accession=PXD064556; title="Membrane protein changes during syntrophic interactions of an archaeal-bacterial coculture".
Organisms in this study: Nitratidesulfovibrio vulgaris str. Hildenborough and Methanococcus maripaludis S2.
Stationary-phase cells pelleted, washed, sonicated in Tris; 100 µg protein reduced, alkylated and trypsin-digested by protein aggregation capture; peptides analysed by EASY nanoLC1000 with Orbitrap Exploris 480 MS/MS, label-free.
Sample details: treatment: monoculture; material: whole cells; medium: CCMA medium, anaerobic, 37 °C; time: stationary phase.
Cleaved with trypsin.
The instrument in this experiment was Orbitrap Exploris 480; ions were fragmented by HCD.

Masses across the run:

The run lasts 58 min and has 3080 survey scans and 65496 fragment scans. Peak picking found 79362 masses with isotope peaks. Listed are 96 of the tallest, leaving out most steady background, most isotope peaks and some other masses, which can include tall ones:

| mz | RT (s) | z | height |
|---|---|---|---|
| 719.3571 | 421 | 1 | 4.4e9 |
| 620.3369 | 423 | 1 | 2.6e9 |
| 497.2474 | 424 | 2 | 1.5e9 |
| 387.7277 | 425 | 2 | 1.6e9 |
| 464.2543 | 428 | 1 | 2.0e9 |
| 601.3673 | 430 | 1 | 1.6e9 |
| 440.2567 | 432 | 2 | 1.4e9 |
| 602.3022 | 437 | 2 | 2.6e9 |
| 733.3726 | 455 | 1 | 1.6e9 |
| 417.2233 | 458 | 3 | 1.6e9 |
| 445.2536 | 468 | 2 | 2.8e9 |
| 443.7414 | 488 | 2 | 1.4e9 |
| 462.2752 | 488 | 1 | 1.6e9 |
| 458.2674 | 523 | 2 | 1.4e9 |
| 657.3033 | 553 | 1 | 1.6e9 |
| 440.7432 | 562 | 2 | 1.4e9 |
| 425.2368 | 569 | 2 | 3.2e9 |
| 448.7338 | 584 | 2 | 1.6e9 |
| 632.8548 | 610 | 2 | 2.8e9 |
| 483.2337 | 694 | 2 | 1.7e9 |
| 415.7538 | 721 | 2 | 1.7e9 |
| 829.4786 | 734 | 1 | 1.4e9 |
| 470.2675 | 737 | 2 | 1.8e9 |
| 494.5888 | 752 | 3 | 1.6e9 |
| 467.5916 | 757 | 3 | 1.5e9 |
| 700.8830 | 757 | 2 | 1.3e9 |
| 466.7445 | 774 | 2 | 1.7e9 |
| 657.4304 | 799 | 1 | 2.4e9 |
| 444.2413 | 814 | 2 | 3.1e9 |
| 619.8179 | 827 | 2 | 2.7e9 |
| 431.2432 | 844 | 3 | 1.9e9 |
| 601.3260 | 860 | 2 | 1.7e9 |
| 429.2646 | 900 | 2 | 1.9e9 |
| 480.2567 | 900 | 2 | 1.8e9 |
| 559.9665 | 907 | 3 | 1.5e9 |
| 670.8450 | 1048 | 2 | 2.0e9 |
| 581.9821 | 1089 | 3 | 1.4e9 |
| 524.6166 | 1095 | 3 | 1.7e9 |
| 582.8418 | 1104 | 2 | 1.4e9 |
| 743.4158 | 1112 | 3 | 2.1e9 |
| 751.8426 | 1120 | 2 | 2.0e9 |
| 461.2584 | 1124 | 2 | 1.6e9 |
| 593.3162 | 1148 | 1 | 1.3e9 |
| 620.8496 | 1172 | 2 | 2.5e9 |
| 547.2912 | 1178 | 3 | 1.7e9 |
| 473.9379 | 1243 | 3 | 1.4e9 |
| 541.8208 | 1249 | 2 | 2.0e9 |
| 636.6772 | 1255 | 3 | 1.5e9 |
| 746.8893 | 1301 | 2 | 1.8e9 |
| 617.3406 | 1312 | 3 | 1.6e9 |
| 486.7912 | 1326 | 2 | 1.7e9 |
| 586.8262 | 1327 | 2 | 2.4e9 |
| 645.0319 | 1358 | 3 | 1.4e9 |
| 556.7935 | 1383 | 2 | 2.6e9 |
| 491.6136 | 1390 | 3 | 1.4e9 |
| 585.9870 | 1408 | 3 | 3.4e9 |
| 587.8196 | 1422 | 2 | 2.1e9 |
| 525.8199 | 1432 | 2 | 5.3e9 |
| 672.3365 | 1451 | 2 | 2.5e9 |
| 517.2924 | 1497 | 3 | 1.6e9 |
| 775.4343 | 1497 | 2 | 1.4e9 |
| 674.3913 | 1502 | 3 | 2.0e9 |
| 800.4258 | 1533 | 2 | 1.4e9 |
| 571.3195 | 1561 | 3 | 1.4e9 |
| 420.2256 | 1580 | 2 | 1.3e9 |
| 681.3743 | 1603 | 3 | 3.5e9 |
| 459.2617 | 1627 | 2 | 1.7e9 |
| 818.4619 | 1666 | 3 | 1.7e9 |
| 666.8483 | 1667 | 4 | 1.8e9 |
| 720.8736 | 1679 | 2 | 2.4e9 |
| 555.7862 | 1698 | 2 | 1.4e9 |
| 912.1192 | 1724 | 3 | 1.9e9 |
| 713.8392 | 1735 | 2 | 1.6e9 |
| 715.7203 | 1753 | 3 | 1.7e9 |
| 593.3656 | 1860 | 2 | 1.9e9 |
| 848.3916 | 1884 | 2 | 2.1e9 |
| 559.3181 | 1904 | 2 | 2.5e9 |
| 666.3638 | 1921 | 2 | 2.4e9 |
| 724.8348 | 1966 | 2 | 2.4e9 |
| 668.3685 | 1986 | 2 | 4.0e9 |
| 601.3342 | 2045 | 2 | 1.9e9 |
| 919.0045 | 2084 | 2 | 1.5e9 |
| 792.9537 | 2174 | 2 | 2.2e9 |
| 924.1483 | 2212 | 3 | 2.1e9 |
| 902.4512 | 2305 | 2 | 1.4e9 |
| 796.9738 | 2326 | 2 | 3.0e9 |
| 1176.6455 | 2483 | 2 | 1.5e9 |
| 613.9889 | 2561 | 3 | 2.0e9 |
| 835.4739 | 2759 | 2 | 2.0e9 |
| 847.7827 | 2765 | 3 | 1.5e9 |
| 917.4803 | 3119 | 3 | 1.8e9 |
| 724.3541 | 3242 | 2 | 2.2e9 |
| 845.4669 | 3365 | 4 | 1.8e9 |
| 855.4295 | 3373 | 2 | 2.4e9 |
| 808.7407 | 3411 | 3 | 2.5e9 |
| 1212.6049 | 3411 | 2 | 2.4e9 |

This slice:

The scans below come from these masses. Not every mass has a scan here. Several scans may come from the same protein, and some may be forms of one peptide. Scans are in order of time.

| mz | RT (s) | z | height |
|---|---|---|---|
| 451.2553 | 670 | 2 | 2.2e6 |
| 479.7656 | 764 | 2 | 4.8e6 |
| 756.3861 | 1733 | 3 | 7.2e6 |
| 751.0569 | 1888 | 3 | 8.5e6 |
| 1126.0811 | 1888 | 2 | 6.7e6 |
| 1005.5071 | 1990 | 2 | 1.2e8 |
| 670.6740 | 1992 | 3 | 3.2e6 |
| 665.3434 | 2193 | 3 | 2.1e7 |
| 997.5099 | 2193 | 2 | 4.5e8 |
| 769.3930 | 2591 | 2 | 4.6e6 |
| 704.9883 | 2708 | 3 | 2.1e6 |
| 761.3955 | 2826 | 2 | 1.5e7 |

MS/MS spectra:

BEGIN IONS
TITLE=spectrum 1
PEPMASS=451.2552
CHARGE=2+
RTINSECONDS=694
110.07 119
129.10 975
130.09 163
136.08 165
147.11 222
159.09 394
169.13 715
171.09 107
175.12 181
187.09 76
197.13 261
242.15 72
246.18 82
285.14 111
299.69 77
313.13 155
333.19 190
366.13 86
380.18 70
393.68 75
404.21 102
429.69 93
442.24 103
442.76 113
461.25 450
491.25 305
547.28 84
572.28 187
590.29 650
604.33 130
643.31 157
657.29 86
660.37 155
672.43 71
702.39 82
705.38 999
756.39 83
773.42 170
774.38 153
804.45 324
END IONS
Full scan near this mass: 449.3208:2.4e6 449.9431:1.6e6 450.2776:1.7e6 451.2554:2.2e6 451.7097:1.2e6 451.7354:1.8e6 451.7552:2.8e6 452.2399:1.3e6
Best candidate: PVTISAGEK
ID confidence: 99%
Protein: peptidylprolyl isomerase (slyD, Q6LZQ2)
Interpreted peaks: y1 +K (147.11) | y4 +AGE (404.21) | y5 +S (491.25) | y6 +I (604.33) | y7 +T (705.38) | y8 +V (804.45) | b2 +PV (197.13) | y1-18 (129.10) | y1-17 (130.09) | a2 (169.13)

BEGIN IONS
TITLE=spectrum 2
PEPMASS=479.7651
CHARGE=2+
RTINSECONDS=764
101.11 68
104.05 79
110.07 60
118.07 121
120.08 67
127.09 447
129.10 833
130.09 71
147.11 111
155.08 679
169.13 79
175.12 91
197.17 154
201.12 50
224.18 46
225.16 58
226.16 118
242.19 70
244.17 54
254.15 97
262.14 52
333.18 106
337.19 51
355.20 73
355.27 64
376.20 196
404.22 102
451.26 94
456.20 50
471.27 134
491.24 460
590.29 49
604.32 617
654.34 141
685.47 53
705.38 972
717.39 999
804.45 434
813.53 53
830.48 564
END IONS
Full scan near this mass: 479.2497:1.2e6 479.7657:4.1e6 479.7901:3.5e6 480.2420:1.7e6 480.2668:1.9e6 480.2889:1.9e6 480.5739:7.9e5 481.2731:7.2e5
Compared with scan 1, this peptide measures about 57.02 Da heavier. Shared peaks include scan 1's y1, y4, y7 and y8. Shifted by that mass: that scan's b2 to 254.15 (b3 here).
Best candidate: GPVTISAGEK
ID confidence: 99%
Protein: peptidylprolyl isomerase (slyD, Q6LZQ2)
Interpreted peaks: y1 +K (147.11) | y3 +GE (333.18) | y4 +A (404.22) | y7 +TIS (705.38) | y8 +V (804.45) | y9^2+ +P (451.26) | b2 +GP (155.08) | b3 +V (254.15) | b4 +T (355.20) | y1-18 (129.10) | y1-17 (130.09) | b4-18 (337.19) | a2 (127.09) | a3 (226.16) | int VT (201.12) | imm K (101.11)

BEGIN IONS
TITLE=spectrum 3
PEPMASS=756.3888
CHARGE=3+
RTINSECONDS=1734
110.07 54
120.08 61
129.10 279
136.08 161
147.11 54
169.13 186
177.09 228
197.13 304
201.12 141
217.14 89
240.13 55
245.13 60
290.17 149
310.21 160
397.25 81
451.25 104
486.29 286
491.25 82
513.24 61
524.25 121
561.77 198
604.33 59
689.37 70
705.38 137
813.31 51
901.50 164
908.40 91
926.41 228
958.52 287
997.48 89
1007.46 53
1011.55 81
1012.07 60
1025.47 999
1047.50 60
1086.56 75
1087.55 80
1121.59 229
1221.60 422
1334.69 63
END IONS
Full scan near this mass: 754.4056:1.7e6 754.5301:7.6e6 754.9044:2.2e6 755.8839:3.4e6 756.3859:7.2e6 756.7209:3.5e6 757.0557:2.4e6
Relative to scan 2, the neutral mass is about 1308.63 Da heavier. Recurring here: that scan's y1, y7 and y9^2+.
Best candidate: EKGIFNPNM(ox)VYGPVTISAGEK
ID confidence: 90%
Protein: peptidylprolyl isomerase (slyD, Q6LZQ2)
Interpreted peaks: y1 +K (147.11) | y5 (491.25) | y6 +I (604.33) | y7 +T (705.38) | y9 +PV (901.50) | y9^2+ (451.25) | y10 +G (958.52) | y11 +Y (1121.59) | b6 (689.37) | b9 +PNM(ox) (1047.50) | b9^2+ (524.25) | y1-18 (129.10) | b2-18 (240.13) | imm F (120.08) | imm Y (136.08)

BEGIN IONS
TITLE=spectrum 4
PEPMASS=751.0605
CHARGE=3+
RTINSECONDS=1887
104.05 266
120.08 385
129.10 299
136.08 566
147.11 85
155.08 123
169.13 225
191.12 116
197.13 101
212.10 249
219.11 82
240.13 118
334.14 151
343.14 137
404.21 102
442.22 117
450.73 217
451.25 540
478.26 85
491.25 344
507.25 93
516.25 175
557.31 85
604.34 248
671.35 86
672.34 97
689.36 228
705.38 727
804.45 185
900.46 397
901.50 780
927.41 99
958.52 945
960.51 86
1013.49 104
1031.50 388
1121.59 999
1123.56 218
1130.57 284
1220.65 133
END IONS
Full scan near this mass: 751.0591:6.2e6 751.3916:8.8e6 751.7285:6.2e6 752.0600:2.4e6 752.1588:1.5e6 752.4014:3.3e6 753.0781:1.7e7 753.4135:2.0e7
Against scan 3, the neutral mass is about 15.98 Da lighter. Recurring here: scan 3's y1, y5, y6, y7, y9, y9^2+, y10 and y11. Moved by the same mass, divided by the ion's charge: that scan's b9 to 1031.50, b9^2+ to 516.25.
Best candidate: EKGIFNPNMVYGPVTISAGEK
ID confidence: 90%
Protein: peptidylprolyl isomerase (slyD, Q6LZQ2)
Interpreted peaks: y1 +K (147.11) | y4 +AGE (404.21) | y5 +S (491.25) | y6 +I (604.34) | y7 +T (705.38) | y8 +V (804.45) | y9 +P (901.50) | y9^2+ (451.25) | y10 +G (958.52) | y11 +Y (1121.59) | y12 +V (1220.65) | b6 (689.36) | b8 +PN (900.46) | b8^2+ (450.73) | b9 +M (1031.50) | b9^2+ (516.25) | b10 +V (1130.57) | y1-18 (129.10) | b2-18 (240.13) | b5-18 (557.31) | b6-18 (671.35) | b6-17 (672.34) | b8-17^2+ (442.22) | b9-18 (1013.49) | b9-18^2+ (507.25) | int GP (155.08) | int PV-28 (169.13) | int PV (197.13) | int NP (212.10) | int PNM (343.14) | imm M (104.05) | imm F (120.08) | imm Y (136.08)

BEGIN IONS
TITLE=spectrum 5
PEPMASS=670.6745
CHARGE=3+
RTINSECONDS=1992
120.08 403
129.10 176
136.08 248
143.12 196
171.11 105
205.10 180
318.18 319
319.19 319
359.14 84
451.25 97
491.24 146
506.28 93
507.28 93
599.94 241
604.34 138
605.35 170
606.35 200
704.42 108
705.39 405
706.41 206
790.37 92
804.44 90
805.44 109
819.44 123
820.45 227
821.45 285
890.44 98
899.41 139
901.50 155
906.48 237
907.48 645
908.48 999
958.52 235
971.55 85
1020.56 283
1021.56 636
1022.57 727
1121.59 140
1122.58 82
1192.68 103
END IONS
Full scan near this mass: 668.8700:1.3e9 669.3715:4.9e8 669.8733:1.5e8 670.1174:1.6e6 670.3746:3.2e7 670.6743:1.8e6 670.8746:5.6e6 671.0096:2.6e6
Relative to scan 3, this peptide measures about 257.14 Da lighter. Recurring here: that scan's y5, y6, y7, y9, y9^2+, y10 and y11. Shifted by that mass: that scan's b9 to 790.37 (b7 here).
Best candidate: GIFNPNM(ox)VYGPVTISAGEK
ID confidence: 99%
Protein: peptidylprolyl isomerase (slyD, Q6LZQ2)
Interpreted peaks: y5 (491.24) | y6 +I (604.34) | y7 +T (705.39) | y8 +V (804.44) | y9 +P (901.50) | y9^2+ (451.25) | y10 +G (958.52) | y11 +Y (1121.59) | b2 +GI (171.11) | b3 +F (318.18) | b7 (790.37) | y1-18 (129.10) | a2 (143.12) | int PNM(ox) (359.14) | imm F (120.08) | imm Y (136.08)

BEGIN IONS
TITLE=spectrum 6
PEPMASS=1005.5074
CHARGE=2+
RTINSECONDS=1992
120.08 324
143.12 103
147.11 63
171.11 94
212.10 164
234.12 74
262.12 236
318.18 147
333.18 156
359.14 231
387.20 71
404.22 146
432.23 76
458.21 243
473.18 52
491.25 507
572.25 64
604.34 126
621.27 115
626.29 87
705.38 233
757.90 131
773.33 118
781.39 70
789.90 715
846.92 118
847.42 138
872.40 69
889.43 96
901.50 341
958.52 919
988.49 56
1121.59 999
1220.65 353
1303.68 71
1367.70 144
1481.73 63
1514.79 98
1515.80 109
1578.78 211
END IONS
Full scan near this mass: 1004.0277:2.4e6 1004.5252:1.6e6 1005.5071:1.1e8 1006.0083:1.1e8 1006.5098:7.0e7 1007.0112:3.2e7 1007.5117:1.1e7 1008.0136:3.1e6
Same neutral mass as scan 5, in a different charge state and at about the same time. Shared peaks include that scan's b2, b3, y5, y6, y7, y9, y10 and y11.
Best candidate: GIFNPNM(ox)VYGPVTISAGEK
ID confidence: 99%
Protein: peptidylprolyl isomerase (slyD, Q6LZQ2)
Interpreted peaks: y1 +K (147.11) | y3 +GE (333.18) | y4 +A (404.22) | y5 +S (491.25) | y6 +I (604.34) | y7 +T (705.38) | y9 +PV (901.50) | y10 +G (958.52) | y11 +Y (1121.59) | y12 +V (1220.65) | y13 +M(ox) (1367.70) | y14 +N (1481.73) | y15 +P (1578.78) | y15^2+ (789.90) | y16^2+ +N (846.92) | b2 +GI (171.11) | b3 +F (318.18) | b4 +N (432.23) | b8 (889.43) | y15-64 (1514.79) | y15-64^2+ (757.90) | y15-17^2+ (781.39) | b6-17 (626.29) | b7-17 (773.33) | b8-17 (872.40) | b9-64 (988.49) | a2 (143.12) | int NP (212.10) | int FN-28 (234.12) | int FN (262.12) | int PNM(ox) (359.14) | int PNM(ox)V (458.21) | int PNM(ox)VY (621.27) | imm F (120.08) | y16^2+ iso1 (847.42) | y15-64 iso1 (1515.80)

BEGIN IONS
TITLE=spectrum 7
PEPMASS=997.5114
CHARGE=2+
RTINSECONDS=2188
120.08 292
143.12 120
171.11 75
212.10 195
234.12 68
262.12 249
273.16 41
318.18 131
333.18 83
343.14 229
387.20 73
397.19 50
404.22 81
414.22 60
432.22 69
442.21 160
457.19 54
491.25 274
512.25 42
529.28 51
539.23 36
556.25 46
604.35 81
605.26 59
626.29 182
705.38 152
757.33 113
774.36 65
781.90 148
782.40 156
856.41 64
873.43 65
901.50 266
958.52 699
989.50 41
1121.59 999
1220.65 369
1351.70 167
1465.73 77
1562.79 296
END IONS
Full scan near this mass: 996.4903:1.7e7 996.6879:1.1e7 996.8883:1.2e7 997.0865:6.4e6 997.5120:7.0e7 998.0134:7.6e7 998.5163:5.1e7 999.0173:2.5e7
Against scan 6, the neutral mass is about 15.99 Da lighter. The peaks in common include scan 6's y3, y4, y5, y7, y9, y10, y11 and y12. Moved by the same mass, divided by the ion's charge: scan 6's b8 to 873.43, y13 to 1351.70, y14 to 1465.73, y15 to 1562.79, y15^2+ to 781.90.
Best candidate: GIFNPNMVYGPVTISAGEK
ID confidence: 99%
Protein: peptidylprolyl isomerase (slyD, Q6LZQ2)
Interpreted peaks: y3 +GEK (333.18) | y4 +A (404.22) | y5 +S (491.25) | y7 +TI (705.38) | y9 +PV (901.50) | y10 +G (958.52) | y11 +Y (1121.59) | y12 +V (1220.65) | y13 +M (1351.70) | y14 +N (1465.73) | y15 +P (1562.79) | y15^2+ (781.90) | b2 +GI (171.11) | b3 +F (318.18) | b4 +N (432.22) | b5 +P (529.28) | b7 +NM (774.36) | b8 +V (873.43) | b4-18 (414.22) | b5-17 (512.25) | b6-17 (626.29) | b7-17 (757.33) | b8-17 (856.41) | a2 (143.12) | int NP (212.10) | int FN-28 (234.12) | int FN (262.12) | int PNM (343.14) | int PNMV (442.21) | int NPNM (457.19) | imm F (120.08) | y15^2+ iso1 (782.40)

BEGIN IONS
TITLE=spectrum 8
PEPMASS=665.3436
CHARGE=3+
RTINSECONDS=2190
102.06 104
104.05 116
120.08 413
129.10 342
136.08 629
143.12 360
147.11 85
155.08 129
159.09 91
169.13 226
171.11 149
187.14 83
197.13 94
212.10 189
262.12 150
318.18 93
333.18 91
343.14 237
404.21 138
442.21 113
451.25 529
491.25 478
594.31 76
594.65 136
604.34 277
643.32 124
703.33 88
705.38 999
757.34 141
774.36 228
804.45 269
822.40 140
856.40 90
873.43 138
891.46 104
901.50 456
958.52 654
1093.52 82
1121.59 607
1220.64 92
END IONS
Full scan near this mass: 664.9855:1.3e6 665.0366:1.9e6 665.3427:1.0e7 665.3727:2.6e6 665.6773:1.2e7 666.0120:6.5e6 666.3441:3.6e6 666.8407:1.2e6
The same neutral mass as scan 7, at another charge and at about the same time. Shared peaks include that scan's b8, y3, y4, y5, y7, y9, y10 and y11.
Best candidate: GIFNPNMVYGPVTISAGEK
ID confidence: 99%
Protein: peptidylprolyl isomerase (slyD, Q6LZQ2)
Interpreted peaks: y1 +K (147.11) | y3 +GE (333.18) | y4 +A (404.21) | y5 +S (491.25) | y7 +TI (705.38) | y8 +V (804.45) | y9 +P (901.50) | y9^2+ (451.25) | y10 +G (958.52) | y11 +Y (1121.59) | b2 +GI (171.11) | b3 +F (318.18) | b6 +NPN (643.32) | b7 +M (774.36) | b8 +V (873.43) | b10 +YG (1093.52) | y1-18 (129.10) | b7-17 (757.34) | b8-17 (856.40) | a2 (143.12) | int GP (155.08) | int PV-28 (169.13) | int PV (197.13) | int NP (212.10) | int FN (262.12) | int PNM (343.14) | int PNMV (442.21) | imm E (102.06) | imm M (104.05) | imm F (120.08) | imm Y (136.08)

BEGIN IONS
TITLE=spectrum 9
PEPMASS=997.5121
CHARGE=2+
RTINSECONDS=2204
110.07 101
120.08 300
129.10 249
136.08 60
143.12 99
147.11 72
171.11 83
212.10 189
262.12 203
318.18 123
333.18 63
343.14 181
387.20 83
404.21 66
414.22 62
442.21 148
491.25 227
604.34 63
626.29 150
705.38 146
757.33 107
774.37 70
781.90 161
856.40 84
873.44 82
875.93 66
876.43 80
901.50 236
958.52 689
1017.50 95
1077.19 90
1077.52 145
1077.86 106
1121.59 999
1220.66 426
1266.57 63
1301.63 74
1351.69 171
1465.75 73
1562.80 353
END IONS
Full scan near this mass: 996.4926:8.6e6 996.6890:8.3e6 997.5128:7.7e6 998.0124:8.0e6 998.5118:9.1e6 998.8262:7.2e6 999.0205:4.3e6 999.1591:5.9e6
The same neutral mass as scan 8, in a different charge state and at about the same time. The peaks in common include scan 8's y1, y3, y4, y5, y7, y9, y10 and y11.
Best candidate: GIFNPNMVYGPVTISAGEK
ID confidence: 99%
Protein: peptidylprolyl isomerase (slyD, Q6LZQ2)
Interpreted peaks: y1 +K (147.11) | y3 +GE (333.18) | y4 +A (404.21) | y5 +S (491.25) | y7 +TI (705.38) | y9 +PV (901.50) | y10 +G (958.52) | y11 +Y (1121.59) | y12 +V (1220.66) | y13 +M (1351.69) | y14 +N (1465.75) | y15 +P (1562.80) | y15^2+ (781.90) | b2 +GI (171.11) | b3 +F (318.18) | b7 (774.37) | b8 +V (873.44) | y1-18 (129.10) | b4-18 (414.22) | b6-17 (626.29) | b7-17 (757.33) | b8-17 (856.40) | a2 (143.12) | int NP (212.10) | int FN (262.12) | int PNM (343.14) | int PNMV (442.21) | imm F (120.08) | imm Y (136.08)

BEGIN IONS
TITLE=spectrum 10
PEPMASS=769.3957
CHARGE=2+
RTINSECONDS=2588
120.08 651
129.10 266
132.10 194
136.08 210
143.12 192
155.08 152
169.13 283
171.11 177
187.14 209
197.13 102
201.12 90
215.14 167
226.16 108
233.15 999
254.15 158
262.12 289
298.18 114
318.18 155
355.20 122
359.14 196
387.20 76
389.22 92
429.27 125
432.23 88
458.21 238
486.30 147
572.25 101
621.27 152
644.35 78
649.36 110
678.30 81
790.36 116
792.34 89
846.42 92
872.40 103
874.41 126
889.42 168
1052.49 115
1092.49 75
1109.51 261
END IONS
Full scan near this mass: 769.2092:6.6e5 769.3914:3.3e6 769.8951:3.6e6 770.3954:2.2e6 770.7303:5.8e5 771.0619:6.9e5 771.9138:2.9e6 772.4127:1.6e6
Against scan 6, this peptide measures about 472.22 Da lighter. Recurring here: that scan's b2, b3, b4 and b8. Shifted by that mass: scan 6's y7 to 233.15 (y2 here), y9 to 429.27 (y4 here), y10 to 486.30 (y5 here), y11 to 649.36 (y6 here).
Best candidate: GIFNPNM(ox)VYGPVTI
ID confidence: 85%
Other possibilities: GIFNP(ox)NMVYGPVTI (confidence 10%)
Protein: peptidylprolyl isomerase (slyD, Q6LZQ2)
Interpreted peaks for the leading candidate: y1 +I (132.10) | y2 +T (233.15) | y4 +PV (429.27) | y5 +G (486.30) | y6 +Y (649.36) | b2 +GI (171.11) | b3 +F (318.18) | b4 +N (432.23) | b7 +PNM(ox) (790.36) | b8 +V (889.42) | b9 +Y (1052.49) | b10 +G (1109.51) | y2-18 (215.14) | b8-17 (872.40) | b10-17 (1092.49) | a2 (143.12) | int GP (155.08) | int PV-28 (169.13) | int PV (197.13) | int VT (201.12) | int GPV (254.15) | int FN (262.12) | int PVT (298.18) | int GPVT (355.20) | int PNM(ox) (359.14) | int PNM(ox)V (458.21) | int PNM(ox)VY (621.27) | imm F (120.08) | imm Y (136.08)

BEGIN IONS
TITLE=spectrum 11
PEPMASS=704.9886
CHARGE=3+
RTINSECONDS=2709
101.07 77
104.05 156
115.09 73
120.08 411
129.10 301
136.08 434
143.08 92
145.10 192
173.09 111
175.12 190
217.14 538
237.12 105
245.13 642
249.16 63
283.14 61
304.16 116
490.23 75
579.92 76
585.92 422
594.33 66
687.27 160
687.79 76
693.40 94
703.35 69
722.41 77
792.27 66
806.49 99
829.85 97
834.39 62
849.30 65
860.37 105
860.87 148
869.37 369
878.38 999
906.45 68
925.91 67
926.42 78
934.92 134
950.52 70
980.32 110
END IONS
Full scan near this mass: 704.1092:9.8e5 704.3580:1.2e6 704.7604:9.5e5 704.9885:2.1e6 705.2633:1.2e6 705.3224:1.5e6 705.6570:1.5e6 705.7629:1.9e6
Best candidate: MLIPGLDGAIMEMNVGEER, carrying a calcium ion in place of two protons (+37.947 Da) at an undetermined site
ID confidence: 40%
Protein: peptidylprolyl isomerase (slyD, Q6LZQ2), if the peptide is right
Interpreted peaks: y1 +R (175.12) | y2 +E (304.16) | y4 +GE (490.23) | y6 +NV (703.35) | y7 +M (834.39) | y15^2+ (829.85) | y16^2+ +P (878.38) | y16^3+ (585.92) | y17^2+ +I (934.92) | b2 +ML (245.13) | y16-18^2+ (869.37) | y17-18^2+ (925.91) | a2 (217.14) | imm M (104.05)

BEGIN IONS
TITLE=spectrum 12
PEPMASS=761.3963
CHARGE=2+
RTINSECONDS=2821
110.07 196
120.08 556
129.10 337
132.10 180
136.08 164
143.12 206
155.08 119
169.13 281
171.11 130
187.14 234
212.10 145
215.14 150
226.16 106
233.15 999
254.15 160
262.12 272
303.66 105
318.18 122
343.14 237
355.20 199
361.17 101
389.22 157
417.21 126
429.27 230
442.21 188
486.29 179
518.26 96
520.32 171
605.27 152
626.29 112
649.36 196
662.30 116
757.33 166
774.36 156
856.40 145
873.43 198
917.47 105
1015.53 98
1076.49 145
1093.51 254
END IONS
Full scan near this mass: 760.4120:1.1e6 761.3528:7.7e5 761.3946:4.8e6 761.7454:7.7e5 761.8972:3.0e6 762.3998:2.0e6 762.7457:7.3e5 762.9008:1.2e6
Relative to scan 10, the neutral mass is about 16.00 Da lighter. Recurring here: that scan's b2, b3, y1, y2, y4, y5 and y6. Shifted by that mass: that scan's b7 to 774.36, b8 to 873.43, b10 to 1093.51.
Best candidate: GIFNPNMVYGPVTI
ID confidence: 99%
Protein: peptidylprolyl isomerase (slyD, Q6LZQ2)
Interpreted peaks: y1 +I (132.10) | y2 +T (233.15) | y4 +PV (429.27) | y5 +G (486.29) | y6 +Y (649.36) | b2 +GI (171.11) | b3 +F (318.18) | b7 (774.36) | b8 +V (873.43) | b10 +YG (1093.51) | y2-18 (215.14) | b6-17 (626.29) | b7-17 (757.33) | b8-17 (856.40) | b10-17 (1076.49) | a2 (143.12) | int GP (155.08) | int NP (212.10) | int GPV (254.15) | int FN (262.12) | int PNM (343.14) | int GPVT (355.20) | int VYGP (417.21) | int PNMV (442.21) | int PNMVY (605.27) | int PNMVYG (662.30) | imm F (120.08) | imm Y (136.08)

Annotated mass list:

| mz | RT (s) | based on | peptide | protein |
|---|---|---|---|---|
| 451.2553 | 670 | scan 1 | PVTISAGEK | slyD |
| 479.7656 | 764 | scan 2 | GPVTISAGEK | slyD |
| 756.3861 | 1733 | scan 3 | EKGIFNPNM(ox)VYGPVTISAGEK | slyD |
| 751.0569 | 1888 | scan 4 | EKGIFNPNMVYGPVTISAGEK | slyD |
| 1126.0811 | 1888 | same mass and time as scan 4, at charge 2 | EKGIFNPNMVYGPVTISAGEK | slyD |
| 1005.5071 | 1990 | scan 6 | GIFNPNM(ox)VYGPVTISAGEK | slyD |
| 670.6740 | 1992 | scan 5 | GIFNPNM(ox)VYGPVTISAGEK | slyD |
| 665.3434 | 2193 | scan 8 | GIFNPNMVYGPVTISAGEK | slyD |
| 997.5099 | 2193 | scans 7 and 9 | GIFNPNMVYGPVTISAGEK | slyD |
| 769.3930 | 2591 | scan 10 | GIFNPNM(ox)VYGPVTI (site uncertain) | slyD |
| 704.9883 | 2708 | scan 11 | MLIPGLDGAIMEMNVGEER plus a calcium ion in place of two protons (+37.947 Da), site not determined (only a guess) | slyD, if the peptide is right |
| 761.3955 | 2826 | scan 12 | GIFNPNMVYGPVTI | slyD |

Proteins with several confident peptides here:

- Scans 1, 2, 3, 4, 5, 6, 7, 8, 9, 10 and 12: 5 peptides of peptidylprolyl isomerase (slyD, Q6LZQ2). These scans cover residues 30-50 of its 228 residues. Scan 11 may belong here too.